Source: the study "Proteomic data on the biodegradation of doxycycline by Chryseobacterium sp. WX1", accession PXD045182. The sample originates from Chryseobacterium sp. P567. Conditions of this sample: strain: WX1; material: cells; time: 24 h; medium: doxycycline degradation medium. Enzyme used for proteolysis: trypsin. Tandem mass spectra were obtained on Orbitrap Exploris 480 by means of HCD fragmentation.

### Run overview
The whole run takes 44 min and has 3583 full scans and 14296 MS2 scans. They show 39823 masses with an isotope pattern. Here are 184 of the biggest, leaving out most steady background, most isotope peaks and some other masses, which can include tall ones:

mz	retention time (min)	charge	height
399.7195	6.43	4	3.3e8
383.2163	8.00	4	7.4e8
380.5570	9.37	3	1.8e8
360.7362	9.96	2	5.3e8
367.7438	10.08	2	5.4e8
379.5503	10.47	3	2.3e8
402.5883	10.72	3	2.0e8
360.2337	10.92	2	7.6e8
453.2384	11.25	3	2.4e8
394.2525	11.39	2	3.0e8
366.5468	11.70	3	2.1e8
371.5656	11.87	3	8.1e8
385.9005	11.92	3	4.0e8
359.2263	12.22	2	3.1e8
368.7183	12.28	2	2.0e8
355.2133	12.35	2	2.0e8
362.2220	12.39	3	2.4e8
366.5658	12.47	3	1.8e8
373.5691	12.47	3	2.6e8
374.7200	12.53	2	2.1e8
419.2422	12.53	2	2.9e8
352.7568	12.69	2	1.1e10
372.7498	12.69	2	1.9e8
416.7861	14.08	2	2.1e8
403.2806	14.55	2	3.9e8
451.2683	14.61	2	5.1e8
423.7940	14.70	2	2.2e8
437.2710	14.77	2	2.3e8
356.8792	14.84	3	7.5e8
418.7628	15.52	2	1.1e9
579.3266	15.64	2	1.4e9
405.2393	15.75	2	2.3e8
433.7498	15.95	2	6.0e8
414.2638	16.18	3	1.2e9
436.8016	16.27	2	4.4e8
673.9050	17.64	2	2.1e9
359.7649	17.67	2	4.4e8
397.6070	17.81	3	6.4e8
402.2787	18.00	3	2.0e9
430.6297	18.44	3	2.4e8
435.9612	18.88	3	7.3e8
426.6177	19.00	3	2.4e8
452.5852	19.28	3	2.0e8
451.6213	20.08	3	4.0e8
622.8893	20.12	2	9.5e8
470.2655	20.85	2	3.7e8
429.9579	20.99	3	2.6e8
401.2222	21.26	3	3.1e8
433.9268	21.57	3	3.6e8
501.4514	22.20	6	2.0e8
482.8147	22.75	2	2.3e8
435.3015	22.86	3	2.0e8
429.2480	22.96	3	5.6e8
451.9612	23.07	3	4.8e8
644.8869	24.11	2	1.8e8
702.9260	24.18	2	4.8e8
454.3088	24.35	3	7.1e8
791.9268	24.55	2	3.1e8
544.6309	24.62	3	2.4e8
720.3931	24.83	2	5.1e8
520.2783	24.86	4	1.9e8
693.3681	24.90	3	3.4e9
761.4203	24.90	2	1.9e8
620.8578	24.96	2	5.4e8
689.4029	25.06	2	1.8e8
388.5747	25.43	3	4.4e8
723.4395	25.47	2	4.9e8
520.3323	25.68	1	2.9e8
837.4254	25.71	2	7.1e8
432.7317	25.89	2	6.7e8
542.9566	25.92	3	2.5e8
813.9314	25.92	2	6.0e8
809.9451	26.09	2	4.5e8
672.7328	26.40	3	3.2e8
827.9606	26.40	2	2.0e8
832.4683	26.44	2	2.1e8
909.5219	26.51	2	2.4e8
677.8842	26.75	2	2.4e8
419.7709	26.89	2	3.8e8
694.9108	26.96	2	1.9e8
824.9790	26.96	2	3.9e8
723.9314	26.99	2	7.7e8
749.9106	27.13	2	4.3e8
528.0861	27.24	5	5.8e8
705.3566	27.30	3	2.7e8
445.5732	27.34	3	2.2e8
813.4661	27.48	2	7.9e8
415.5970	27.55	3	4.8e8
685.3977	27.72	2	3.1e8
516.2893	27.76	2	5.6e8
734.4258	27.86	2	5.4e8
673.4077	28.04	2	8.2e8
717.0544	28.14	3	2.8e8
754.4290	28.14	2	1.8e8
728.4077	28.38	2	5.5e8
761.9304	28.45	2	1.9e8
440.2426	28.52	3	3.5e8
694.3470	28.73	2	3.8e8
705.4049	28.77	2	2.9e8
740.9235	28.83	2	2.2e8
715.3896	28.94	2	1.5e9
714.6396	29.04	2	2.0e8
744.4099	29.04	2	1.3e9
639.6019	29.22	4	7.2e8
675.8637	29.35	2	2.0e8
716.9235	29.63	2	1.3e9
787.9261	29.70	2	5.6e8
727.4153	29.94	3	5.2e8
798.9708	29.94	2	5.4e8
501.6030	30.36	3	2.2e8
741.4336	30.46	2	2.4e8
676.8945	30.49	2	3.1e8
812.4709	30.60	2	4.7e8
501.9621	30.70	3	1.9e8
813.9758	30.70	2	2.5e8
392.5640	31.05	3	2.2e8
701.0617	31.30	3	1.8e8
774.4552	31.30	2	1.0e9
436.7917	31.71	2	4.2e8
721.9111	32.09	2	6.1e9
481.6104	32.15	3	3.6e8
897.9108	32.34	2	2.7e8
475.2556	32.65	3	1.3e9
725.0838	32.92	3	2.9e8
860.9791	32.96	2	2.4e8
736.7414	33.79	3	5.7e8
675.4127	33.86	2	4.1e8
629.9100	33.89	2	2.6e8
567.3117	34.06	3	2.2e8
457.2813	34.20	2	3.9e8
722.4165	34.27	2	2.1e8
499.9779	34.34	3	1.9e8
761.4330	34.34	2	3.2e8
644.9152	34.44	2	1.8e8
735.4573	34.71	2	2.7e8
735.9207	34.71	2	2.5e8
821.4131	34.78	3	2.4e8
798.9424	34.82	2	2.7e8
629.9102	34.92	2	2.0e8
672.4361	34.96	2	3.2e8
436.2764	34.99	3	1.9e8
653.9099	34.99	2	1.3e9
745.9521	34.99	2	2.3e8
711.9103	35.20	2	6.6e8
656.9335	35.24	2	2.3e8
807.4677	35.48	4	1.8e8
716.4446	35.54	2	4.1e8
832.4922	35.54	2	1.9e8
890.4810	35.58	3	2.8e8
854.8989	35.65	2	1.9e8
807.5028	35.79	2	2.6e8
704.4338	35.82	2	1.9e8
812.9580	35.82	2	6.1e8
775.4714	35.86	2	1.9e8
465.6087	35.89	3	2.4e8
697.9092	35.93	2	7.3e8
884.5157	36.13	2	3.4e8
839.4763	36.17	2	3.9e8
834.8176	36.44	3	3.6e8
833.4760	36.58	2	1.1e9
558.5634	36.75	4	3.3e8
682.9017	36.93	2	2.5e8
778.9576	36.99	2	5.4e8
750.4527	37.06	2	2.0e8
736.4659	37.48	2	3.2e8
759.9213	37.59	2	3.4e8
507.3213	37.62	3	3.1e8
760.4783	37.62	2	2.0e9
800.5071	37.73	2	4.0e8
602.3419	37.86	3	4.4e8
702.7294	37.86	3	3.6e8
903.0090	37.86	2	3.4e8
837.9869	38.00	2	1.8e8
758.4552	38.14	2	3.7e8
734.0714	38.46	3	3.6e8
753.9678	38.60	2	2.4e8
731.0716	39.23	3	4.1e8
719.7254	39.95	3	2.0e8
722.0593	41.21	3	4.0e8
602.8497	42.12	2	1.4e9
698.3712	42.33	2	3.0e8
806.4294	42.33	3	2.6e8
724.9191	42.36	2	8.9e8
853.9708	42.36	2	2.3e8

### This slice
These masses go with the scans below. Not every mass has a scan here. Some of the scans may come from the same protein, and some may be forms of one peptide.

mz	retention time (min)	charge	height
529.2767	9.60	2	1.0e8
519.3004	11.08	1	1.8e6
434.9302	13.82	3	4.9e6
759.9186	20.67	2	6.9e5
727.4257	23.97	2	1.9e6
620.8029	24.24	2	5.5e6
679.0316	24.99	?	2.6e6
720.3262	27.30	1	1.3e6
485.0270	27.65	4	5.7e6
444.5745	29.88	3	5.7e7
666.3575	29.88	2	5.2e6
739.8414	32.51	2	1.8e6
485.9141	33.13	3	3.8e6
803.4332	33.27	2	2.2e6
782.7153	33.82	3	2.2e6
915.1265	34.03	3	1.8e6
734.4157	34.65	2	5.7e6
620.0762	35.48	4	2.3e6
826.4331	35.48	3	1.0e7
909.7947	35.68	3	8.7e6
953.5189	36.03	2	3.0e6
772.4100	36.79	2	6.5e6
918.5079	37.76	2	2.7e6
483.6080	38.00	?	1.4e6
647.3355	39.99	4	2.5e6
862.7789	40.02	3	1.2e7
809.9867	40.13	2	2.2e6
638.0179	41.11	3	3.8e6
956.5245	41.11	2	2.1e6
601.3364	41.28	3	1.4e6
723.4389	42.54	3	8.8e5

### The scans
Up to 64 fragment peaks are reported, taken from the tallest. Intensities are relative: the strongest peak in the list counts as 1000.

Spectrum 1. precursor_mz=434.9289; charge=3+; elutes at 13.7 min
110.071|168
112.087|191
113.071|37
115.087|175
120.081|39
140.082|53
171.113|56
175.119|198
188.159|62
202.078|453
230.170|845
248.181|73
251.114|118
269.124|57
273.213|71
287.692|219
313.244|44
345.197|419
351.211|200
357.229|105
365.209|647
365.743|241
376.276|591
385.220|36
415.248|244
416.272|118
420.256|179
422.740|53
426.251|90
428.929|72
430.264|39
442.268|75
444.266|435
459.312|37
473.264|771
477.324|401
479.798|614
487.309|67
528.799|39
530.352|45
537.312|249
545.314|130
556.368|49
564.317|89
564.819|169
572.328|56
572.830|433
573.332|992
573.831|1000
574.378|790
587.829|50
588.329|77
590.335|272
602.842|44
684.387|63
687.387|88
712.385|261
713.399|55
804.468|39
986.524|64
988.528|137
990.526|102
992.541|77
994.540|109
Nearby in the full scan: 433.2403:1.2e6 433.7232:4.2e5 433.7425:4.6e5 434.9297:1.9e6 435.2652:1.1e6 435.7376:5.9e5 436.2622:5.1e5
Interpreted peaks:
* 230.170 = whole tag
* 574.378 = y3
* 365.209 = b4++
* 479.798 = y6++
* 376.276 = y1
* 444.266 = b2
* 345.197 = b1
* 477.324 = y2
* 712.385 = b4-NH3
* 365.743 = y4++
* 287.692 = y3++
* 112.087 = R-NH3 immonium
* 545.314 = a3
* 416.272 = a2
* 357.229 = y4-NH3++
* 426.251 = b2-H2O
* 428.929 = prec-H2O+++
* 556.368 = y3-H2O
* 430.264 = y5++
* 459.312 = y2-H2O
* 385.220 = VER internal
Suggested sequence: [TMT6plex]-DVERPTK[TMT6plex] [90%]
Protein: Repressor (AOB46_12095, A0A0N0ZWK1, Chryseobacterium indologenes)

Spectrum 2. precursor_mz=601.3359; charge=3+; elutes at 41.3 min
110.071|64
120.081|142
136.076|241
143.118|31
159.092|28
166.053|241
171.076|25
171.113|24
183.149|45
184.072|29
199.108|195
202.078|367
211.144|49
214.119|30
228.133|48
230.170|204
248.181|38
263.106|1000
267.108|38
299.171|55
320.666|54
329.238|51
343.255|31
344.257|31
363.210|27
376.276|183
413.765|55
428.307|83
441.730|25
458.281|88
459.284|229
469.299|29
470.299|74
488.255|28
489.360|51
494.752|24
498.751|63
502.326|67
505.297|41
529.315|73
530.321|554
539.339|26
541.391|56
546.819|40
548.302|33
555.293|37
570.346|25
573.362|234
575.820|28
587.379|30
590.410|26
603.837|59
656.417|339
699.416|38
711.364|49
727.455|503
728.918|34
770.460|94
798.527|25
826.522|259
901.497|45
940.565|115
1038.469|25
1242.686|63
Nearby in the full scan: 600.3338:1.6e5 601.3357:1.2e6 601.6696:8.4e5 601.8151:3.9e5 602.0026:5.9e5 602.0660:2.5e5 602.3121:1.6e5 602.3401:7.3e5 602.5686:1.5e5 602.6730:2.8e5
Interpreted peaks:
* 263.106 = y2
* 727.455 = b5
* 656.417 = b4
* 826.522 = b6
* 166.053 = y1
* 230.170 = whole tag
* 199.108 = y2-CH4SO
* 940.565 = b7
* 428.307 = b2
* 1242.686 = b11
* 541.391 = b3
* 299.171 = GGIA internal
* 329.238 = b1
* 228.133 = GGI internal
* 901.497 = prec++
* 798.527 = a6
Suggested sequence: [TMT6plex]-VVLDAVNSTGGIAIPM[Oxidation] [99%]
Protein: Phosphoglucosamine mutase (glmM, A0AAJ1R2K2, Chryseobacterium gambrini)

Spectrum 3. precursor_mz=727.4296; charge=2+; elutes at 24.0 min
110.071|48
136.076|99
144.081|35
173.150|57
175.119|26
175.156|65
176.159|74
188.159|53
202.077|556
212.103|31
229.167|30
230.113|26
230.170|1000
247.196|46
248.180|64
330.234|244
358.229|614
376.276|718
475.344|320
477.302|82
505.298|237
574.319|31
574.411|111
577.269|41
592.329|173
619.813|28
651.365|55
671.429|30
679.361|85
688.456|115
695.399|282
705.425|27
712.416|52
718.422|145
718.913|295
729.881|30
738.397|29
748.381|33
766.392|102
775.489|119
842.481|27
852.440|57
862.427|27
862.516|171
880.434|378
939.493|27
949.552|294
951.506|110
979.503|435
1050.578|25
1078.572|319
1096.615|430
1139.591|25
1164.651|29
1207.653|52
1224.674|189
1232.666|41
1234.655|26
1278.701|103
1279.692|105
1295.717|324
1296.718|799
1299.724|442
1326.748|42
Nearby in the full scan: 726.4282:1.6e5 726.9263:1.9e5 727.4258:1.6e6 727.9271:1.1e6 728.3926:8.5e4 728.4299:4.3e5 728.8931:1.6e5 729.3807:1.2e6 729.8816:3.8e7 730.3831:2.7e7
Interpreted peaks:
* 230.170 = whole tag
* 376.276 = y1
* 358.229 = b1
* 979.503 = b7
* 1096.615 = y8
* 880.434 = b6
* 475.344 = y2
* 1078.572 = b8
* 718.913 = prec-NH3++
* 949.552 = y7
* 330.234 = a1
* 505.298 = b2
* 592.329 = b3
* 862.516 = y6
* 718.422 = prec-H2O++
* 775.489 = y5
* 688.456 = y4
* 574.411 = y3
* 951.506 = a7
* 766.392 = b5
* 679.361 = b4
* 477.302 = a2
* 852.440 = a6
* 651.365 = a4
* 748.381 = b5-H2O
* 574.319 = b3-H2O
* 671.429 = y4-NH3
* 738.397 = a5
* 862.427 = b6-H2O
* 1050.578 = a8
Suggested sequence: [TMT6plex]-QFSSSNVVK[TMT6plex] [90%]
Protein: DNA-binding response regulator (EG352_03790, A0AAD0YQF3, Chryseobacterium indologenes)

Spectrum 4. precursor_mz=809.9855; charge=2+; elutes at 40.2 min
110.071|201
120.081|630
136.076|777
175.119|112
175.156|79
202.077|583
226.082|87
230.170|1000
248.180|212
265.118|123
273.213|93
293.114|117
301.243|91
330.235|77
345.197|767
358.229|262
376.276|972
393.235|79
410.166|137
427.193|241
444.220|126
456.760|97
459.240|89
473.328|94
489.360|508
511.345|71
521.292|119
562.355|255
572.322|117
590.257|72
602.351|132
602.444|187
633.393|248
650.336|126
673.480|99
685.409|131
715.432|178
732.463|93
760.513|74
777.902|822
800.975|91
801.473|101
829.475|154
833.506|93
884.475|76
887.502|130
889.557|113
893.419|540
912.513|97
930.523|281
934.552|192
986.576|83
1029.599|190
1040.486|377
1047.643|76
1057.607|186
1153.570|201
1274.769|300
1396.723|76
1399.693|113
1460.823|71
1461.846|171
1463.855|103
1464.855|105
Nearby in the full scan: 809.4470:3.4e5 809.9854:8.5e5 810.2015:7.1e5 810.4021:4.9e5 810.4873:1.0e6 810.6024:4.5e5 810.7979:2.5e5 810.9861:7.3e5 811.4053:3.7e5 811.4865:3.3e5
Interpreted peaks:
* 230.170 = whole tag
* 376.276 = y1
* 345.197 = b1
* 1274.769 = y9
* 562.355 = y2
* 633.393 = y3
* 934.552 = y6
* 1057.607 = b8
* 715.432 = y4-NH3
* 685.409 = b4
* 887.502 = b6
* 572.322 = b3
* 801.473 = prec-NH3++
* 732.463 = y4
* 833.506 = y5
* 800.975 = prec-H2O++
* 459.240 = b2
* 986.576 = b7
* 1047.643 = y7
Suggested sequence: [TMT6plex]-N[Deamidated]NLLTTVAWK[TMT6plex] [99%]
Protein: Glycerol kinase (glpK, A0A411DNH5, Chryseobacterium indologenes)

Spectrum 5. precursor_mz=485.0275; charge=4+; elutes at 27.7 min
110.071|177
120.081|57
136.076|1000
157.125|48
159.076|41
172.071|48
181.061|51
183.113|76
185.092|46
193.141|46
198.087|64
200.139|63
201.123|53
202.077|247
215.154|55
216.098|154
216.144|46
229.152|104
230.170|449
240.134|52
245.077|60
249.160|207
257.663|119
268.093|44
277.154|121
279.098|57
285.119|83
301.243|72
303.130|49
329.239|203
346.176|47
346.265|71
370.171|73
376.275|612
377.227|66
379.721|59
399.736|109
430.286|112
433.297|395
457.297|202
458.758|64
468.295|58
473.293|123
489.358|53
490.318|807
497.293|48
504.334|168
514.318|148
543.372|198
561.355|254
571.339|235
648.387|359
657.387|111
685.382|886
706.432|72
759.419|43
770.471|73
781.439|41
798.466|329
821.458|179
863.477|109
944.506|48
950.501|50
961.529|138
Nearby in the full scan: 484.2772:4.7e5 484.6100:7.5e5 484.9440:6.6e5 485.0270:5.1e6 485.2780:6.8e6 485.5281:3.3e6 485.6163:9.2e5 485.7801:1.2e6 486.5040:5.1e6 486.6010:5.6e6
Interpreted peaks:
* 136.076 = Y immonium
* 685.382 = b5
* 490.318 = y2
* 376.275 = y1
* 230.170 = whole tag
* 648.387 = y4
* 798.466 = b6
* 561.355 = y3
* 571.339 = b4
* 249.160 = IY-CO internal
* 329.239 = b1
* 457.297 = b2
* 216.098 = SQ internal
* 514.318 = b3
* 961.529 = b7
* 473.293 = y2-NH3
* 277.154 = IY internal
* 657.387 = a5
* 863.477 = y6
* 285.119 = SQS-H2O internal
* 183.113 = LS-H2O internal
* 770.471 = a6
* 301.243 = a1
* 198.087 = SQ-H2O internal
* 379.721 = y5-H2O++
* 201.123 = LS internal
* 303.130 = SQS internal
* 944.506 = b7-NH3
* 172.071 = GN internal
* 497.293 = b3-NH3
* 759.419 = y5-NH3
* 159.076 = SA internal
* 781.439 = b6-NH3
Suggested sequence: [TMT6plex]-VQGGNIYLSQSANK[TMT6plex] [99%]
Protein: Chaperone protein ClpB (clpB, A0A411DSM7, Chryseobacterium indologenes)

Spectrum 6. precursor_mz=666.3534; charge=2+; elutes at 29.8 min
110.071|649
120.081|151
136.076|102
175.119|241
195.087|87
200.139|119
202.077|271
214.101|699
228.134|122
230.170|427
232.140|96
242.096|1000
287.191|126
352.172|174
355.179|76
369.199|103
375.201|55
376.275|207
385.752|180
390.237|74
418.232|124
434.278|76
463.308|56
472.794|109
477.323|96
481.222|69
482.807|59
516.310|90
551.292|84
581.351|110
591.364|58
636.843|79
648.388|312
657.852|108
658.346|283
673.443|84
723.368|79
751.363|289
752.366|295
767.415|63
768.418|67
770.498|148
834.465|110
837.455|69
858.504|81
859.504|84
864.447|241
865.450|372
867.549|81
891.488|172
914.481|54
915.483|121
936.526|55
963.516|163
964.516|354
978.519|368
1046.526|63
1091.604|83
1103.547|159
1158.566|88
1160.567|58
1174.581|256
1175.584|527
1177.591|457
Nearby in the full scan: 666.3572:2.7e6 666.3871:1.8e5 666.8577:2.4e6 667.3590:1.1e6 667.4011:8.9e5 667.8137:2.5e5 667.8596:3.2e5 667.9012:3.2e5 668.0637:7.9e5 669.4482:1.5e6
Interpreted peaks:
* 110.071 = H immonium
* 230.170 = whole tag
* 751.363 = b5
* 864.447 = b6
* 175.119 = y1
* 352.172 = y3-NH3
* 963.516 = b7
* 120.081 = F immonium
* 287.191 = b1
* 418.232 = b2
* 581.351 = y5
* 369.199 = y3
* 232.140 = y2
* 723.368 = a5
* 390.237 = a2
* 767.415 = y7
* 375.201 = y7-H2O++
* 914.481 = y8
Suggested sequence: [TMT6plex]-GMFGELVHGR [90%]
Protein: Gfo/Idh/MocA family oxidoreductase (EU348_10150, A0A411DME3, Chryseobacterium indologenes)

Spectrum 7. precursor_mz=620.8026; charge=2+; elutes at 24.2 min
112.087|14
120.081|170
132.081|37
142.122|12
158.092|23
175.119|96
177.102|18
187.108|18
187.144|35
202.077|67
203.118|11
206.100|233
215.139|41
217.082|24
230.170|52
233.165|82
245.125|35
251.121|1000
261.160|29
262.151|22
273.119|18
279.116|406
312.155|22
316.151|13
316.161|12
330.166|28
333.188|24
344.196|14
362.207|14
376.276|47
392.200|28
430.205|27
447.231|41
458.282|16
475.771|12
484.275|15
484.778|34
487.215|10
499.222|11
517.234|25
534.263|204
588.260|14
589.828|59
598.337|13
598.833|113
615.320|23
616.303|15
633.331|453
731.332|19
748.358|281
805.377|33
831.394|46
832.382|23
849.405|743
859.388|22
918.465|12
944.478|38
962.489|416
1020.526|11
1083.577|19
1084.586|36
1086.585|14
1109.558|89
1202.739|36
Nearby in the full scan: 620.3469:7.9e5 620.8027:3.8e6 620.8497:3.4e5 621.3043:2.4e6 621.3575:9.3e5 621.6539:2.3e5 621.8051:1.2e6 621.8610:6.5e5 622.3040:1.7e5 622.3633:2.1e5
Interpreted peaks:
* 251.121 = a2
* 849.405 = y8
* 633.331 = y6
* 962.489 = y9
* 279.116 = b2
* 748.358 = y7
* 534.263 = y5
* 120.081 = F immonium
* 175.119 = y1
* 1109.558 = y10
* 233.165 = FI-CO internal
* 831.394 = y8-H2O
* 447.231 = y4
* 215.139 = IT internal
* 944.478 = y9-H2O
* 187.144 = IT-CO internal
* 245.125 = y2-NH3
* 261.160 = FI internal
* 330.166 = ITD internal
* 392.200 = b3
* 430.205 = y4-NH3
* 517.234 = y5-NH3
* 217.082 = TD internal
* 333.188 = y3
* 832.382 = y8-NH3
* 615.320 = y6-H2O
* 158.092 = y1-NH3
* 262.151 = y2
* 312.155 = ITD-H2O internal
* 731.332 = y7-NH3
* 187.108 = VS internal
* 273.119 = SNA internal
* 616.303 = y6-NH3
* 112.087 = R-NH3 immonium
* 362.207 = FIT internal
* 344.196 = FIT-H2O internal
* 316.151 = TDV internal
* 316.161 = y3-NH3
Suggested sequence: MFITDVSNASR [99%]
Protein: Glycerol kinase (glpK, A0A411DNH5, Chryseobacterium indologenes)

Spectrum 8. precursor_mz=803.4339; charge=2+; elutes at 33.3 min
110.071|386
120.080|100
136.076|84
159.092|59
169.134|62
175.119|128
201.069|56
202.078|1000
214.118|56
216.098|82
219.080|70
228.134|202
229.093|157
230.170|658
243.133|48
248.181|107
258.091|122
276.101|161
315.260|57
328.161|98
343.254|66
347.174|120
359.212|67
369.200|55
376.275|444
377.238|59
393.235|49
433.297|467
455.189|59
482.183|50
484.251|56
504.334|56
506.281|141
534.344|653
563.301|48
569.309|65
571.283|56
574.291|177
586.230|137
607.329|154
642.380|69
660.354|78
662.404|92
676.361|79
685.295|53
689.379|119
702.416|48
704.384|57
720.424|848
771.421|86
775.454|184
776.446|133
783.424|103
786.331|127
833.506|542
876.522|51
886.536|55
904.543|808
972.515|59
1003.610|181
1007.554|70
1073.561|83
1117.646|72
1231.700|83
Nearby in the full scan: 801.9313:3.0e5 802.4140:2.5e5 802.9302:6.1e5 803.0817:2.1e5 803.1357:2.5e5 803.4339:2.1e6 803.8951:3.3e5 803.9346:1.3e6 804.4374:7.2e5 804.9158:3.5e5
Interpreted peaks:
* 720.424 = y4
* 904.543 = y6
* 230.170 = whole tag
* 534.344 = y3
* 833.506 = y5
* 433.297 = y2
* 376.275 = y1
* 1003.610 = y7
* 276.101 = b3
* 229.093 = NN internal
* 586.230 = b6-NH3
* 258.091 = b3-H2O
* 328.161 = VNN internal
* 1231.700 = y9
* 1117.646 = y8
* 219.080 = b2
* 159.092 = W immonium
* 214.118 = VN internal
* 201.069 = b2-H2O
* 886.536 = y6-H2O
* 685.295 = b7-NH3
* 702.416 = y4-H2O
Suggested sequence: MSGVNNVALWTGK[TMT6plex] [99%]
Protein: Bifunctional aconitate hydratase 2/2-methylisocitrate dehydratase (EU348_13130, A0A411DP37, Chryseobacterium indologenes)

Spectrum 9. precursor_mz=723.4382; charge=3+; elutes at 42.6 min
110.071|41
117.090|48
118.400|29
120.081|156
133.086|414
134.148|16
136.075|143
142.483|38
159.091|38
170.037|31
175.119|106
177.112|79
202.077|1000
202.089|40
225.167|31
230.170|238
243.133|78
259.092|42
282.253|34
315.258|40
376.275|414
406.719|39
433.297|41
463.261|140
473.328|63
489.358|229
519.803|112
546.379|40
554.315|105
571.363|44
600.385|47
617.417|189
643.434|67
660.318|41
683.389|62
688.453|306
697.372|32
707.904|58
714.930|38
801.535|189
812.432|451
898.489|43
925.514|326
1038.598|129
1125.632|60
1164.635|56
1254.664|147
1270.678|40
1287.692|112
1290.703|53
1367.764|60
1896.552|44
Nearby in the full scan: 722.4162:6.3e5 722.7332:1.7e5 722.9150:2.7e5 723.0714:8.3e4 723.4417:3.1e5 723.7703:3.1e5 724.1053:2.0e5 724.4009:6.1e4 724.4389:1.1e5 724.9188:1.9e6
Interpreted peaks:
* 812.432 = b6
* 376.275 = y1
* 925.514 = b7
* 688.453 = y4
* 230.170 = whole tag
* 489.358 = y2
* 617.417 = y3
* 801.535 = y5
* 1254.664 = b10
* 1038.598 = b8
* 243.133 = EL internal
* 683.389 = b5
* 1367.764 = b11
* 1125.632 = b9
* 600.385 = y3-NH3
Suggested sequence: [TMT6plex]-PIDGAELLSEIIAQIK[TMT6plex] [99%]
Protein: Bifunctional aconitate hydratase 2/2-methylisocitrate dehydratase (EU348_13130, A0A411DP37, Chryseobacterium indologenes)

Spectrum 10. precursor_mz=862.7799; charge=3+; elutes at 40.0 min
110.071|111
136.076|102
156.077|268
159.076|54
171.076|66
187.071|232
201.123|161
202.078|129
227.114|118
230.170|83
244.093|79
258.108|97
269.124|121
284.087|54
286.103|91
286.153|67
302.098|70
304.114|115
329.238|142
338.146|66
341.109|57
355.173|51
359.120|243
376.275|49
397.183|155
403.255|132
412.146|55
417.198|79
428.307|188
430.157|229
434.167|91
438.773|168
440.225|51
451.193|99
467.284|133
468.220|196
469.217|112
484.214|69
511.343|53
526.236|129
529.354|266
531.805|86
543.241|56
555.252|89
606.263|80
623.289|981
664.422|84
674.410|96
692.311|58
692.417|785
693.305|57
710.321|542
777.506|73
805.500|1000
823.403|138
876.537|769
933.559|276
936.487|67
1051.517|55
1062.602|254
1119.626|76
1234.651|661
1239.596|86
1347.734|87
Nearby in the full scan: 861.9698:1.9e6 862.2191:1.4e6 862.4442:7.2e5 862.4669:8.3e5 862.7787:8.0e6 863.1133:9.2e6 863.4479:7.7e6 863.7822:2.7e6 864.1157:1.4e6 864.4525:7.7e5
Interpreted peaks:
* 805.500 = b5
* 623.289 = y6
* 692.417 = b4
* 876.537 = b6
* 1234.651 = b10
* 710.321 = y7
* 933.559 = b7
* 156.077 = y1
* 529.354 = b3
* 1062.602 = b8
* 359.120 = GEGD internal
* 187.071 = GE internal
* 468.220 = PGNQA internal
* 428.307 = b2
* 201.123 = VT internal
* 397.183 = PGNQ internal
* 329.238 = b1
* 823.403 = y8
* 526.236 = y5
* 269.124 = PGN internal
* 227.114 = y2
* 304.114 = STD internal
* 469.217 = y4
* 110.071 = H immonium
* 136.076 = Y immonium
* 258.108 = AGE internal
* 674.410 = b4-H2O
* 286.103 = STD-H2O internal
* 1347.734 = b11
* 1239.596 = y12
* 664.422 = a4
* 230.170 = whole tag
* 606.263 = y6-NH3
* 244.093 = GEG internal
* 417.198 = DIST internal
* 1119.626 = b9
* 777.506 = a5
* 302.098 = EGD internal
* 936.487 = y9
* 338.146 = y3-NH3
* 692.311 = y7-H2O
* 1051.517 = y10
* 284.087 = EGD-H2O internal
* 159.076 = GE-CO internal
* 511.343 = b3-H2O
* 355.173 = y3
Suggested sequence: [TMT6plex]-VVTYIAGEGDISTDLLSPGNQAH [99%]
Protein: Bifunctional aconitate hydratase 2/2-methylisocitrate dehydratase (EU348_13130, A0A411DP37, Chryseobacterium indologenes)

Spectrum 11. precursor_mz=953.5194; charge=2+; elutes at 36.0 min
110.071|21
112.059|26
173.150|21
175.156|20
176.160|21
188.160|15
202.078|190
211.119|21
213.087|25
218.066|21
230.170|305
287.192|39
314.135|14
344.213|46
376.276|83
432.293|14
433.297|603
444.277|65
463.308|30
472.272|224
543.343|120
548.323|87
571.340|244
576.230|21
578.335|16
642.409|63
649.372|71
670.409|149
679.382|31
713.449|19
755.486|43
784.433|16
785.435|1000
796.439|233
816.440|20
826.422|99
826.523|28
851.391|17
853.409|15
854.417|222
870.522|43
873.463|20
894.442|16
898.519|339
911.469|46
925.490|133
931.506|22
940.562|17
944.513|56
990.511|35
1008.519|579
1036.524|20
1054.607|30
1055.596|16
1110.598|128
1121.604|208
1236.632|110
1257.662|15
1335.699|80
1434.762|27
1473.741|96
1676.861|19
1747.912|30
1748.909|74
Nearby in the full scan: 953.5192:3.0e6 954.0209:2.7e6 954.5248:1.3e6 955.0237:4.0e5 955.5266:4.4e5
Interpreted peaks:
* 785.435 = b6
* 433.297 = y2
* 1008.519 = y7
* 898.519 = b7
* 230.170 = whole tag
* 571.340 = b4
* 796.439 = y5
* 472.272 = b3
* 1121.604 = y8
* 670.409 = b5
* 1110.598 = b9
* 543.343 = a4
* 1236.632 = y9
* 1473.741 = b12
* 548.323 = y3
* 376.276 = y1
* 1335.699 = y10
* 649.372 = y4
* 444.277 = a3
* 642.409 = a5
* 944.513 = prec-H2O++
* 911.469 = y6
* 344.213 = b2
* 870.522 = a7
* 287.192 = b1
* 990.511 = y7-H2O
* 1434.762 = y11
* 213.087 = PD internal
* 576.230 = PDFTN[Deamidated] internal
* 894.442 = y6-NH3
* 1257.662 = b10
Suggested sequence: [TMT6plex]-GGQVVDIPDFTN[Deamidated]GK[TMT6plex] [99%]
Protein: Gfo/Idh/MocA family oxidoreductase (EU348_10150, A0A411DME3, Chryseobacterium indologenes)

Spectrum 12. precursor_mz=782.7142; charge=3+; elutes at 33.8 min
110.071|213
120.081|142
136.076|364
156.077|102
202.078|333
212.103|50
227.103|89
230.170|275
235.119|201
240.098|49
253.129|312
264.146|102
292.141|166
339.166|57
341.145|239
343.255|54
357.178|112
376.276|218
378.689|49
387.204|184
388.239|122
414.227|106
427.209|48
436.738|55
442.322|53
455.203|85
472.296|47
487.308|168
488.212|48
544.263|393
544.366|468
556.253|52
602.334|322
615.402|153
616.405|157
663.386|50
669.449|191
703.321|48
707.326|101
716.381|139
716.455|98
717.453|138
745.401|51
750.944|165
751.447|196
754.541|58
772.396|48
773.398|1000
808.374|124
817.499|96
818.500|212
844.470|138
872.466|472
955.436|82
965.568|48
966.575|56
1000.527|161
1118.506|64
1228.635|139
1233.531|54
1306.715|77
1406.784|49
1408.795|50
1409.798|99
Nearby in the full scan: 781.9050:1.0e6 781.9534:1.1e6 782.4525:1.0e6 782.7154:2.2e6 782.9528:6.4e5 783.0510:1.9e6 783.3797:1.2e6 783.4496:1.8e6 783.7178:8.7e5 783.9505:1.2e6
Interpreted peaks:
* 773.398 = b6
* 872.466 = b7
* 544.263 = y5
* 136.076 = Y immonium
* 602.334 = b4
* 253.129 = y2
* 230.170 = whole tag
* 110.071 = H immonium
* 235.119 = y2-H2O
* 487.308 = b3
* 292.141 = PGH internal
* 1000.527 = b8
* 120.081 = F immonium
* 716.381 = b5
* 1228.635 = b10
* 844.470 = a7
* 808.374 = y7
* 388.239 = b2
* 357.178 = QLD internal
* 156.077 = y1
* 707.326 = y6
* 455.203 = YPGH internal
* 955.436 = y8
* 1118.506 = y9
* 1233.531 = y10
* 745.401 = a6
Suggested sequence: [TMT6plex]-SAVDNGVQLDYFTYPGHPH [99%]
Protein: S9 family peptidase (EU348_13910, A0A411DPE0, Chryseobacterium indologenes)

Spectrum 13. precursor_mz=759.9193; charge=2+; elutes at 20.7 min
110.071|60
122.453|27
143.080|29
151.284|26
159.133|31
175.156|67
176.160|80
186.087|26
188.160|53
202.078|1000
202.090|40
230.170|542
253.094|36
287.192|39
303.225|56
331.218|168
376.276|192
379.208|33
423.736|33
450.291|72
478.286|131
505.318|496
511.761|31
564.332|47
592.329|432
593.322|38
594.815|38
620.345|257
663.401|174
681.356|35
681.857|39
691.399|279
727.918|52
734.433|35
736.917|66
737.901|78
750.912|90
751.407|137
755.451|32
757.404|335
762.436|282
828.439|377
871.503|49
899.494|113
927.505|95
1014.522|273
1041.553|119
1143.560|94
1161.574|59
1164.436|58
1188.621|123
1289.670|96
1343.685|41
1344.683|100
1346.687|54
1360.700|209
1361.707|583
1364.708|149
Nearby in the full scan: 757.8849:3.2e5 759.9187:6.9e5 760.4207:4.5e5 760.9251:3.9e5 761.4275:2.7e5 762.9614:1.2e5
Interpreted peaks:
* 230.170 = whole tag
* 505.318 = y2
* 828.439 = y5
* 757.404 = y4
* 762.436 = b5
* 691.399 = b4
* 1014.522 = b7
* 620.345 = y3
* 376.276 = y1
* 663.401 = a4
* 751.407 = prec-NH3++
* 899.494 = b6
* 1143.560 = b8
* 750.912 = prec-H2O++
* 110.071 = H immonium
* 871.503 = a6
* 379.208 = y4++
Suggested sequence: [TMT6plex]-SFNLAHDEK[TMT6plex] [70%]
Protein: Glycosyl hydrolase (EG352_01755, A0AAD1DXK9, Chryseobacterium indologenes), if the peptide is right

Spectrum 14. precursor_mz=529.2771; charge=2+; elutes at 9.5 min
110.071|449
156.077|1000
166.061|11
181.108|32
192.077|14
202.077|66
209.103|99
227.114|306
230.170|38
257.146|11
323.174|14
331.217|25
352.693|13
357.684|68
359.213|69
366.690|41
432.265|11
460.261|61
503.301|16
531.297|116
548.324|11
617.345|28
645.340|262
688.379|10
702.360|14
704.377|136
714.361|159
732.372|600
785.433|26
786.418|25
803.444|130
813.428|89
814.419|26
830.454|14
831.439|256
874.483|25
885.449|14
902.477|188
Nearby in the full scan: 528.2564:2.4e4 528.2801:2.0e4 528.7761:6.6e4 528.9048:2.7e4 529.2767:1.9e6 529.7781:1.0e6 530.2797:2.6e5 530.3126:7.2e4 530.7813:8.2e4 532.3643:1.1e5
Interpreted peaks:
* 156.077 = y1
* 732.372 = b5
* 110.071 = H immonium
* 227.114 = y2
* 645.340 = b4
* 831.439 = b6
* 902.477 = b7
* 714.361 = b5-H2O
* 704.377 = a5
* 803.444 = a6
* 531.297 = b3
* 209.103 = y2-H2O
* 813.428 = b6-H2O
* 359.213 = b1
* 460.261 = b2
* 230.170 = whole tag
* 617.345 = a4
* 814.419 = b6-NH3
* 874.483 = a7
* 331.217 = a1
* 503.301 = a3
* 885.449 = b7-NH3
* 432.265 = a2
Suggested sequence: [TMT6plex]-ETANSVAH [99%]
Protein: YtxH domain-containing protein (EU348_22025, A0A411DTI9, Chryseobacterium indologenes)

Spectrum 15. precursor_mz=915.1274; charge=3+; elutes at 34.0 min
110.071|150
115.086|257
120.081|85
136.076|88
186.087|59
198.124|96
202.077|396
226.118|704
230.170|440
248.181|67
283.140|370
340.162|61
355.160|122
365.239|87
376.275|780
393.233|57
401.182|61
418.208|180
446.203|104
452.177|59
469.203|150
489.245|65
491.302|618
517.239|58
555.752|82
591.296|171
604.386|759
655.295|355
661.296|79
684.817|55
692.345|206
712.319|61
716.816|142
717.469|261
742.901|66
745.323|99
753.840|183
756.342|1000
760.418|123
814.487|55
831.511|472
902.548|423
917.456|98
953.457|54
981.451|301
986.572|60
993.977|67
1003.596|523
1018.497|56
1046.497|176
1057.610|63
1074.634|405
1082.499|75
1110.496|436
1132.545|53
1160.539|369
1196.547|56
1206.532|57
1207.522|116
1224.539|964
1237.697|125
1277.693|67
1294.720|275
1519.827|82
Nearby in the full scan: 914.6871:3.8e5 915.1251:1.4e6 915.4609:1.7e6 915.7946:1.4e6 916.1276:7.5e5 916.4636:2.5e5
Interpreted peaks:
* 756.342 = b4
* 1224.539 = b8
* 376.275 = y1
* 604.386 = y3
* 226.118 = PQ internal
* 491.302 = y2
* 1003.596 = y7
* 831.511 = y5
* 230.170 = whole tag
* 1110.496 = b7
* 902.548 = y6
* 1074.634 = y8
* 283.140 = PQG internal
* 1160.539 = b8-CH4SO
* 655.295 = b3
* 981.451 = b6
* 1294.720 = y10
* 717.469 = y4
* 692.345 = b4-CH4SO
* 1046.497 = b7-CH4SO
* 591.296 = b3-CH4SO
* 469.203 = PQEN internal
* 1237.697 = y9
* 760.418 = y12++
* 355.160 = PQE internal
* 1207.522 = b8-NH3
* 446.203 = PQGY internal
* 917.456 = b6-CH4SO
* 198.124 = PQ-CO internal
* 136.076 = Y immonium
* 365.239 = a1
* 1519.827 = y12
* 1082.499 = a7
* 1277.693 = y10-NH3
* 1057.610 = y8-NH3
* 340.162 = NPQ internal
* 986.572 = y7-NH3
* 186.087 = QG internal
* 517.239 = PQGYA internal
* 393.233 = b1
* 1206.532 = b8-H2O
* 1196.547 = a8
* 814.487 = y5-NH3
* 953.457 = a6
Suggested sequence: [TMT6plex]-YM[Oxidation]DTPQENPQGYATANLLDK[TMT6plex] [99%]
Protein: a variant or close relative of S9 family peptidase (EU348_13910, A0A411DPE0, Chryseobacterium indologenes)

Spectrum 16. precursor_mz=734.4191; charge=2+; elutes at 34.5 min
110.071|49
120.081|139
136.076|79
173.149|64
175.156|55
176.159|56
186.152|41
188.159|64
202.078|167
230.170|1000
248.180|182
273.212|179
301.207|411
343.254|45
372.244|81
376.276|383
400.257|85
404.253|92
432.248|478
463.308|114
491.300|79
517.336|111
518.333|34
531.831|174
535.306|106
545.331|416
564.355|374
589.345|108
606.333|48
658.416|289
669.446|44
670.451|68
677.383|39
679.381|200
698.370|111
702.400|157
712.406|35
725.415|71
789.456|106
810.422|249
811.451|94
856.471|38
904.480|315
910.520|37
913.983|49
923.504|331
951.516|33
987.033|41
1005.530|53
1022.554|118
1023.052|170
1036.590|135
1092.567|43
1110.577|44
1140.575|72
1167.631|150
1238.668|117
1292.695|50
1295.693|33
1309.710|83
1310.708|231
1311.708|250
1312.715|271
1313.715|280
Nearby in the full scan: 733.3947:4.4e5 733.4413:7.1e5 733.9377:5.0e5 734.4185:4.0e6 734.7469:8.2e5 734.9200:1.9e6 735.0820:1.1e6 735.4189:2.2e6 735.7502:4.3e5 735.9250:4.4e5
Interpreted peaks:
* 230.170 = whole tag
* 432.248 = b2
* 545.331 = b3
* 301.207 = b1
* 376.276 = y1
* 564.355 = y3
* 923.504 = y6
* 904.480 = b6
* 658.416 = b4
* 810.422 = y5
* 679.381 = y4
* 273.212 = a1
* 1167.631 = y8
* 1036.590 = y7
* 463.308 = y2
* 517.336 = a3
* 789.456 = b5
* 404.253 = a2
* 725.415 = prec-H2O++
* 1005.530 = b7
* 1092.567 = b8
Suggested sequence: [TMT6plex]-AMILMDTSK[TMT6plex] [99%]
Protein: Tetratricopeptide repeat protein (EU348_09610, A0A411DM64, Chryseobacterium indologenes)

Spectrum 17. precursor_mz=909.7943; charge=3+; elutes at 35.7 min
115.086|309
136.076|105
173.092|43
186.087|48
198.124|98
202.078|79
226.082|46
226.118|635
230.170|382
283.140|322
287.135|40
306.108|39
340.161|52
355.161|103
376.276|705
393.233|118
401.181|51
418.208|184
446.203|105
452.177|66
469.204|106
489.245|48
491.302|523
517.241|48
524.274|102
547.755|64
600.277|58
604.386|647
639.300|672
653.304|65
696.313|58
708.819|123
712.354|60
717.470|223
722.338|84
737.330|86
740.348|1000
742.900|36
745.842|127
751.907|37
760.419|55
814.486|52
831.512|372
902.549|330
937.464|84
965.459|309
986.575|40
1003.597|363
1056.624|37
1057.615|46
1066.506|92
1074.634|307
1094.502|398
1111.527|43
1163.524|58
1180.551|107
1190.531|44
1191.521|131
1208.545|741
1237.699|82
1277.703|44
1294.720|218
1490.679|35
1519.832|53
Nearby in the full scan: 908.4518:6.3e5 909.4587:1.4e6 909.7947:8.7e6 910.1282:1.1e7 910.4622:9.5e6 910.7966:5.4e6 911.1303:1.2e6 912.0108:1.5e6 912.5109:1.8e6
Relative to scan 15, this peptide measures about 16.00 Da lighter. Shared peaks include scan 15's y5, y6, y7, y8, y9, y10, y12 and y12++. Shifted by that mass: scan 15's b3 to 639.300, b4 to 740.348, b6 to 965.459, b7 to 1094.502, b8 to 1208.545.
Interpreted peaks:
* 740.348 = b4
* 1208.545 = b8
* 376.276 = y1
* 639.300 = b3
* 604.386 = y3
* 226.118 = PQ internal
* 491.302 = y2
* 1094.502 = b7
* 230.170 = whole tag
* 831.512 = y5
* 1003.597 = y7
* 902.549 = y6
* 283.140 = PQG internal
* 965.459 = b6
* 1074.634 = y8
* 717.470 = y4
* 1294.720 = y10
* 1191.521 = b8-NH3
* 393.233 = b1
* 1180.551 = a8
* 469.204 = PQEN internal
* 446.203 = PQGY internal
* 136.076 = Y immonium
* 355.161 = PQE internal
* 524.274 = b2
* 198.124 = PQ-CO internal
* 1066.506 = a7
* 937.464 = a6
* 722.338 = b4-H2O
* 1237.699 = y9
* 712.354 = a4
* 760.419 = y12++
* 1519.832 = y12
* 814.486 = y5-NH3
* 340.161 = NPQ internal
* 186.087 = QG internal
* 517.241 = PQGYA internal
* 1057.615 = y8-NH3
* 1277.703 = y10-NH3
* 1190.531 = b8-H2O
* 173.092 = AT internal
* 287.135 = TAN internal
* 986.575 = y7-NH3
* 751.907 = y12-NH3++
* 1056.624 = y8-H2O
* 1490.679 = b11
Suggested sequence: [TMT6plex]-YMDTPQENPQGYATANLLDK[TMT6plex] [99%]
Protein: a variant or close relative of S9 family peptidase (EU348_13910, A0A411DPE0, Chryseobacterium indologenes)

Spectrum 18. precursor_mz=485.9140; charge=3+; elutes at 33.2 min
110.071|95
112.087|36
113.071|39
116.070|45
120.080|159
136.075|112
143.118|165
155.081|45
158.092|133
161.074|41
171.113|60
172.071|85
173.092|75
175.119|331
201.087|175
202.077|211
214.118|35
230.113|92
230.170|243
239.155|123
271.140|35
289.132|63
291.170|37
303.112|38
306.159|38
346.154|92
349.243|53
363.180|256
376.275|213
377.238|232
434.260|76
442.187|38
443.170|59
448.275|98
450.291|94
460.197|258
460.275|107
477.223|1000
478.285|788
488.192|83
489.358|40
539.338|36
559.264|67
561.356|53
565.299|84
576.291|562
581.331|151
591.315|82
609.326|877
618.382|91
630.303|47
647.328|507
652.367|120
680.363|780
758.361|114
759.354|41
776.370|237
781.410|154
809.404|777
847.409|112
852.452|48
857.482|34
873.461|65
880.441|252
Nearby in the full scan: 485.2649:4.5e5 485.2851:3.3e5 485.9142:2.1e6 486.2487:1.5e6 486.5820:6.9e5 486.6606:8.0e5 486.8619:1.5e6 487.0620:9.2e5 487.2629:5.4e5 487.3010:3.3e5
Interpreted peaks:
* 477.223 = y4
* 609.326 = b3
* 478.285 = b2
* 680.363 = b4
* 809.404 = b5
* 576.291 = y5
* 647.328 = y6
* 175.119 = y1
* 460.197 = y4-NH3
* 363.180 = y3
* 880.441 = b6
* 230.170 = whole tag
* 776.370 = y7
* 377.238 = b1
* 201.087 = AE internal
* 143.118 = AV-CO internal
* 120.080 = F immonium
* 781.410 = a5
* 581.331 = a3
* 158.092 = y1-NH3
* 652.367 = a4
* 758.361 = y7-H2O
* 847.409 = y8
* 460.275 = b2-H2O
* 450.291 = a2
* 346.154 = y3-NH3
* 172.071 = NG internal
* 591.315 = b3-H2O
* 173.092 = AE-CO internal
* 559.264 = y5-NH3
* 289.132 = y2-NH3
* 171.113 = AV internal
* 349.243 = a1
* 852.452 = a6
* 630.303 = y6-NH3
* 303.112 = NGM internal
* 306.159 = y2
* 112.087 = R-NH3 immonium
* 271.140 = VNG internal
* 214.118 = VN internal
Suggested sequence: [TMT6plex]-FTMAEAVNGMR [99%]
Protein: S9 family peptidase (EU348_13910, A0A411DPE0, Chryseobacterium indologenes)

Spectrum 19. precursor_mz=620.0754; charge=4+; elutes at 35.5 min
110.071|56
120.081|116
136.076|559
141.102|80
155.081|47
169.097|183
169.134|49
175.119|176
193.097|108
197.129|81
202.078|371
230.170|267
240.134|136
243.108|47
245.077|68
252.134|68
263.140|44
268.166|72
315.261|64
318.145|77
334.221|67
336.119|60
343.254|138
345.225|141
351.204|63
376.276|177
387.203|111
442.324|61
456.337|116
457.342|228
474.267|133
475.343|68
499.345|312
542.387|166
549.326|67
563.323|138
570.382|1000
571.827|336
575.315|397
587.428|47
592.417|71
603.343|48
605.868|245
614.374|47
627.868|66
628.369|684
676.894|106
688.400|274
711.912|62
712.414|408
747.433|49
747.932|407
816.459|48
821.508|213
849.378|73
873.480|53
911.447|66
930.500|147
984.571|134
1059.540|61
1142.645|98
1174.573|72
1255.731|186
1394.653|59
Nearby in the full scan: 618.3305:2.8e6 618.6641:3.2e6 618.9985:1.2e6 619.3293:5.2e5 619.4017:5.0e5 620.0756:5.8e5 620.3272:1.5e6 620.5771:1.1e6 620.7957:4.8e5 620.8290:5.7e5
Interpreted peaks:
* 570.382 = b4
* 136.076 = Y immonium
* 575.315 = y5
* 499.345 = b3
* 688.400 = y6
* 230.170 = whole tag
* 821.508 = b7
* 175.119 = y1
* 542.387 = a4
* 930.500 = y9
* 345.225 = y3
* 343.254 = b1
* 984.571 = b8
* 474.267 = y4
* 318.145 = PGY internal
* 1174.573 = y11
* 252.134 = PPG internal
* 315.261 = a1
* 442.324 = b2
* 1059.540 = y10
* 336.119 = GYD internal
* 1394.653 = y13
* 873.480 = y8
* 816.459 = y7
* 243.108 = GGQ internal
Suggested sequence: [TMT6plex]-LVGAPPGYVGYDEGGQLTEAVR [99%]
Protein: Chaperone protein ClpB (clpB, A0A411DSM7, Chryseobacterium indologenes)

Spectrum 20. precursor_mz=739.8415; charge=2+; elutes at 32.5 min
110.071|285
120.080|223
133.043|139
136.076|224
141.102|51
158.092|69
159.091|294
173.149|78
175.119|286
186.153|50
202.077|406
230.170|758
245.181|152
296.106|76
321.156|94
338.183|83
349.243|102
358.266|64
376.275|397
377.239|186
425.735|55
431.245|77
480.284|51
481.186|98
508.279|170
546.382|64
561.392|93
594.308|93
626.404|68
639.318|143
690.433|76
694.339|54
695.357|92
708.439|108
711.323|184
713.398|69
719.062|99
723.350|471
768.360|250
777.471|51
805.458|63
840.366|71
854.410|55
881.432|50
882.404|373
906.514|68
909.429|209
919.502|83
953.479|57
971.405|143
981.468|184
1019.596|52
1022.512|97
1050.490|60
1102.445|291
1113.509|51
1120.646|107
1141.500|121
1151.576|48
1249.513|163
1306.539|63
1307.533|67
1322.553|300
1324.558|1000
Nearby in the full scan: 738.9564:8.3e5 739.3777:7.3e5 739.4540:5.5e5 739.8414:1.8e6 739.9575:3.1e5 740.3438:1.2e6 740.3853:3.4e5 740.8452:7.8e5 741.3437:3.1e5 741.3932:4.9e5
Interpreted peaks:
* 230.170 = whole tag
* 882.404 = b5
* 1102.445 = y8
* 175.119 = y1
* 768.360 = b4
* 136.076 = Y immonium
* 120.080 = F immonium
* 377.239 = b1
* 981.468 = b6
* 711.323 = y5
* 508.279 = b2
* 971.405 = y7
* 639.318 = b3
* 133.043 = C(cam) immonium
* 1141.500 = b7
* 349.243 = a1
* 481.186 = y3-NH3
* 321.156 = y2-NH3
* 338.183 = y2
* 840.366 = y6
* 158.092 = y1-NH3
* 953.479 = a6
* 854.410 = a5
* 1113.509 = a7
* 480.284 = a2
Suggested sequence: [TMT6plex]-FMMENVC[Carbamidomethyl]YR [99%]
Protein: Gfo/Idh/MocA family oxidoreductase (EU348_10150, A0A411DME3, Chryseobacterium indologenes)

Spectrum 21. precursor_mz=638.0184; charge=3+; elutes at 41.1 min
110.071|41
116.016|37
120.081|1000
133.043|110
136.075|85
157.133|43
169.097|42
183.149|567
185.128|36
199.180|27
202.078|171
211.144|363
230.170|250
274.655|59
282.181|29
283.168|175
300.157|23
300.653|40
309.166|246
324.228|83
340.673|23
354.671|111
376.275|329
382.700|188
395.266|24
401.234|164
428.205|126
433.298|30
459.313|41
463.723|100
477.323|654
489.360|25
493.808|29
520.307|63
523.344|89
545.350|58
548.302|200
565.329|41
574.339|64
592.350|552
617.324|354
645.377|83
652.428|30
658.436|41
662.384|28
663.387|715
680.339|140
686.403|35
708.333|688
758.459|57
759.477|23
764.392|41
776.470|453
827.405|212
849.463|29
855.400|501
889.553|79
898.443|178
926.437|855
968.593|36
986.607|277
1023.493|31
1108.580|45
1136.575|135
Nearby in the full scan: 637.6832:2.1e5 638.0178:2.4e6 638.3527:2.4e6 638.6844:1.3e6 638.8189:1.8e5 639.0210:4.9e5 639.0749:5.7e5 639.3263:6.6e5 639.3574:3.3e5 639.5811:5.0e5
Interpreted peaks:
* 120.081 = F immonium
* 926.437 = b6
* 663.387 = y4
* 708.333 = b4
* 477.323 = y2
* 183.149 = PI-CO internal
* 592.350 = y3
* 855.400 = b5
* 776.470 = y5
* 211.144 = PI internal
* 376.275 = y1
* 986.607 = y7
* 230.170 = whole tag
* 827.405 = a5
* 548.302 = b3
* 898.443 = a6
* 401.234 = b2
* 680.339 = a4
* 1136.575 = b8
* 133.043 = C(cam) immonium
* 324.228 = PII internal
* 645.377 = y4-H2O
* 889.553 = y6
* 574.339 = y3-H2O
* 520.307 = a3
* 758.459 = y5-H2O
* 1108.580 = a8
* 157.133 = IA-CO internal
* 169.097 = AP internal
* 459.313 = y2-H2O
* 185.128 = IA internal
* 968.593 = y7-H2O
* 1023.493 = b7
* 282.181 = API internal
* 493.808 = y7++
* 395.266 = APII internal
* 300.157 = IAD internal
Suggested sequence: [TMT6plex]-GNFC[Carbamidomethyl]FAPIIADTK[TMT6plex] [99%]
Protein: Glycosyl hydrolase (EG352_01755, A0AAD1DXK9, Chryseobacterium indologenes) (or a close relative)

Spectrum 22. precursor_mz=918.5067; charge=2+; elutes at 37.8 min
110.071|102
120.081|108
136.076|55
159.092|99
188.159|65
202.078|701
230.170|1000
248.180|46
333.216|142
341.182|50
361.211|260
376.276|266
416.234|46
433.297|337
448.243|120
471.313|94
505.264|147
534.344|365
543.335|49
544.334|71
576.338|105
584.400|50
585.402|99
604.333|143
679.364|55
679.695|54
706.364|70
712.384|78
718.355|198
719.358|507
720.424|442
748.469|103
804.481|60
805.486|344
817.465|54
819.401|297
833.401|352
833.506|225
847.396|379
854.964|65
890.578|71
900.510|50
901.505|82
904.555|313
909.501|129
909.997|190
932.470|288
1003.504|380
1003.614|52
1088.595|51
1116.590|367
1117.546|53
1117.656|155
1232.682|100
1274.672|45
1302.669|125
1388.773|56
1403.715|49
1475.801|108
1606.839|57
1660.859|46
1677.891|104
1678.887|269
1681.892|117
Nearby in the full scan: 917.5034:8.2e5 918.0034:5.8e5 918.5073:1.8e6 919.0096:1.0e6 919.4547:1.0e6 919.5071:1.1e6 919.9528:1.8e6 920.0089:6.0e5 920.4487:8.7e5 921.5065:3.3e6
Relative to scan 8, this peptide measures about 230.15 Da heavier. The peaks in common include that scan's y1, y2, y3, y4, y5, y7 and y8.
Interpreted peaks:
* 230.170 = whole tag
* 719.358 = b5
* 720.424 = y4
* 1003.504 = b8
* 1116.590 = b9
* 534.344 = y3
* 833.401 = b6
* 433.297 = y2
* 932.470 = b7
* 376.276 = y1
* 361.211 = b1
* 833.506 = y5
* 909.997 = prec-NH3++
* 1117.656 = y8
* 505.264 = b3
* 604.333 = b4
* 333.216 = a1
* 909.501 = prec-H2O++
* 1302.669 = b10
* 448.243 = b2
* 1475.801 = y12
* 576.338 = a4
* 1232.682 = y9
* 159.092 = W immonium
* 1388.773 = y11
* 1003.614 = y7
* 1088.595 = a9
* 1403.715 = b11
* 1274.672 = a10
Suggested sequence: [TMT6plex]-MSGVN[Deamidated]NVALWTGK[TMT6plex] [99%]
Protein: Bifunctional aconitate hydratase 2/2-methylisocitrate dehydratase (EU348_13130, A0A411DP37, Chryseobacterium indologenes)

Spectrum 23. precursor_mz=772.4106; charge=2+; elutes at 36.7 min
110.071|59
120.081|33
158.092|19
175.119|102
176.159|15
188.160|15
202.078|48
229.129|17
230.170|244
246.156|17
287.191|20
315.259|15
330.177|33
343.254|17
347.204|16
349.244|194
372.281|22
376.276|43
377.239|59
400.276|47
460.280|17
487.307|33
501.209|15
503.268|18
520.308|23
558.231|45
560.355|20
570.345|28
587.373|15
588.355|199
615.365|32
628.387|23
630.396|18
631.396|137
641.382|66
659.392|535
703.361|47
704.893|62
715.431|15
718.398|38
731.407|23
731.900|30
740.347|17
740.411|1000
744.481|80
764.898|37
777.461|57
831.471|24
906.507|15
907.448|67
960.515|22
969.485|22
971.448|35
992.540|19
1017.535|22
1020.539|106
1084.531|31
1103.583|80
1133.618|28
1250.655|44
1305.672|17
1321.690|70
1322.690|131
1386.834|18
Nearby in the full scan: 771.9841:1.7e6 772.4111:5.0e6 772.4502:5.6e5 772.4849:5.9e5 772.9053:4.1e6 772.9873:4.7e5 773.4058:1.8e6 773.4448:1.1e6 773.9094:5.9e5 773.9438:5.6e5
Interpreted peaks:
* 740.411 = prec-CH4SO++
* 230.170 = whole tag
* 349.244 = a1
* 1020.539 = y9
* 175.119 = y1
* 1103.583 = y10-CH4SO
* 907.448 = b6-CH4SO
* 377.239 = b1
* 777.461 = y7
* 703.361 = b4-CH4SO
* 971.448 = b6
* 330.177 = y3-NH3
* 120.081 = F immonium
* 1084.531 = b7
* 1133.618 = b8-CH4SO
* 287.191 = y5++
* 158.092 = y1-NH3
* 630.396 = y6
* 246.156 = y2
* 229.129 = y2-NH3
* 347.204 = y3
* 906.507 = y8
Suggested sequence: [TMT6plex]-FM[Oxidation]NEFGLITAR [99%]
Protein: Bifunctional aconitate hydratase 2/2-methylisocitrate dehydratase (EU348_13130, A0A411DP37, Chryseobacterium indologenes)

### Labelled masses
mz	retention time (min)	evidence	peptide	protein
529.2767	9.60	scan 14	[TMT6plex]-ETANSVAH	YtxH domain-containing protein (A0A411DTI9)
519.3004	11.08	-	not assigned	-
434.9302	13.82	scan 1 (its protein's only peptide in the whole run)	[TMT6plex]-DVERPTK[TMT6plex]	Repressor (A0A0N0ZWK1) (rests on one peptide)
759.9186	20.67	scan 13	[TMT6plex]-SFNLAHDEK[TMT6plex] (uncertain)	Glycosyl hydrolase (A0AAD1DXK9), if the peptide is right
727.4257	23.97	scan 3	[TMT6plex]-QFSSSNVVK[TMT6plex]	DNA-binding response regulator (A0AAD0YQF3)
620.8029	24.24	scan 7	MFITDVSNASR	glpK
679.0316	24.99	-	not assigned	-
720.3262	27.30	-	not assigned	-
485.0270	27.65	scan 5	[TMT6plex]-VQGGNIYLSQSANK[TMT6plex]	clpB
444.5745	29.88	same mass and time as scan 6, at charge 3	[TMT6plex]-GMFGELVHGR	Gfo/Idh/MocA family oxidoreductase (A0A411DME3)
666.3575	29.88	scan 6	[TMT6plex]-GMFGELVHGR	Gfo/Idh/MocA family oxidoreductase (A0A411DME3)
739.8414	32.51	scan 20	[TMT6plex]-FMMENVC[Carbamidomethyl]YR	Gfo/Idh/MocA family oxidoreductase (A0A411DME3)
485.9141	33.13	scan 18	[TMT6plex]-FTMAEAVNGMR	S9 family peptidase (A0A411DPE0)
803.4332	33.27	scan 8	MSGVNNVALWTGK[TMT6plex]	Bifunctional aconitate hydratase 2/2-methylisocitrate dehydratase (A0A411DP37)
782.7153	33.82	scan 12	[TMT6plex]-SAVDNGVQLDYFTYPGHPH	S9 family peptidase (A0A411DPE0)
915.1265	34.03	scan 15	[TMT6plex]-YM[Oxidation]DTPQENPQGYATANLLDK[TMT6plex]	a variant or close relative of S9 family peptidase (A0A411DPE0)
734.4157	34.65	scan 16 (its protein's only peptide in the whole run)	[TMT6plex]-AMILMDTSK[TMT6plex]	Tetratricopeptide repeat protein (A0A411DM64) (rests on one peptide)
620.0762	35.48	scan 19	[TMT6plex]-LVGAPPGYVGYDEGGQLTEAVR	clpB
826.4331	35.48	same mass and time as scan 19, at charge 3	[TMT6plex]-LVGAPPGYVGYDEGGQLTEAVR	clpB
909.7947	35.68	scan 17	[TMT6plex]-YMDTPQENPQGYATANLLDK[TMT6plex]	a variant or close relative of S9 family peptidase (A0A411DPE0)
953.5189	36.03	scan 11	[TMT6plex]-GGQVVDIPDFTN[Deamidated]GK[TMT6plex]	Gfo/Idh/MocA family oxidoreductase (A0A411DME3)
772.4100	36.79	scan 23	[TMT6plex]-FM[Oxidation]NEFGLITAR	Bifunctional aconitate hydratase 2/2-methylisocitrate dehydratase (A0A411DP37)
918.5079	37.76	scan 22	[TMT6plex]-MSGVN[Deamidated]NVALWTGK[TMT6plex]	Bifunctional aconitate hydratase 2/2-methylisocitrate dehydratase (A0A411DP37)
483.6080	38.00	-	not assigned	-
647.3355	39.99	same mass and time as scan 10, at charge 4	[TMT6plex]-VVTYIAGEGDISTDLLSPGNQAH	Bifunctional aconitate hydratase 2/2-methylisocitrate dehydratase (A0A411DP37)
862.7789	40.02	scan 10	[TMT6plex]-VVTYIAGEGDISTDLLSPGNQAH	Bifunctional aconitate hydratase 2/2-methylisocitrate dehydratase (A0A411DP37)
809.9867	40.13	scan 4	[TMT6plex]-N[Deamidated]NLLTTVAWK[TMT6plex]	glpK
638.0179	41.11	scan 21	[TMT6plex]-GNFC[Carbamidomethyl]FAPIIADTK[TMT6plex]	Glycosyl hydrolase (A0AAD1DXK9) (or a close relative)
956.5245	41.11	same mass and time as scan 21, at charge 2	[TMT6plex]-GNFC[Carbamidomethyl]FAPIIADTK[TMT6plex]	Glycosyl hydrolase (A0AAD1DXK9) (or a close relative)
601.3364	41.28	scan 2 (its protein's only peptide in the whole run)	[TMT6plex]-VVLDAVNSTGGIAIPM[Oxidation]	glmM (rests on one peptide)
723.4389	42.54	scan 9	[TMT6plex]-PIDGAELLSEIIAQIK[TMT6plex]	Bifunctional aconitate hydratase 2/2-methylisocitrate dehydratase (A0A411DP37)

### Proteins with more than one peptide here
- Scans 4 and 7: 2 peptides of Glycerol kinase (glpK, A0A411DNH5, Chryseobacterium indologenes). These scans cover residues 178-188 and 283-292 of its 498 residues.
- Scans 5 and 19: 2 peptides of Chaperone protein ClpB (clpB, A0A411DSM7, Chryseobacterium indologenes). These scans cover residues 74-87 and 642-663 of its 863 residues.
- Scans 6, 11 and 20: 3 peptides of Gfo/Idh/MocA family oxidoreductase (EU348_10150, A0A411DME3, Chryseobacterium indologenes). These scans cover residues 166-174, 187-196 and 438-451 of its 465 residues.
- Scans 8, 9, 10, 22 and 23: 4 peptides of Bifunctional aconitate hydratase 2/2-methylisocitrate dehydratase (EU348_13130, A0A411DP37, Chryseobacterium indologenes). These scans cover residues 23-38, 174-196, 245-257 and 492-502 of its 927 residues.
- Scans 12, 15, 17 and 18: 3 peptides of S9 family peptidase (EU348_13910, A0A411DPE0, Chryseobacterium indologenes) or of its close relatives.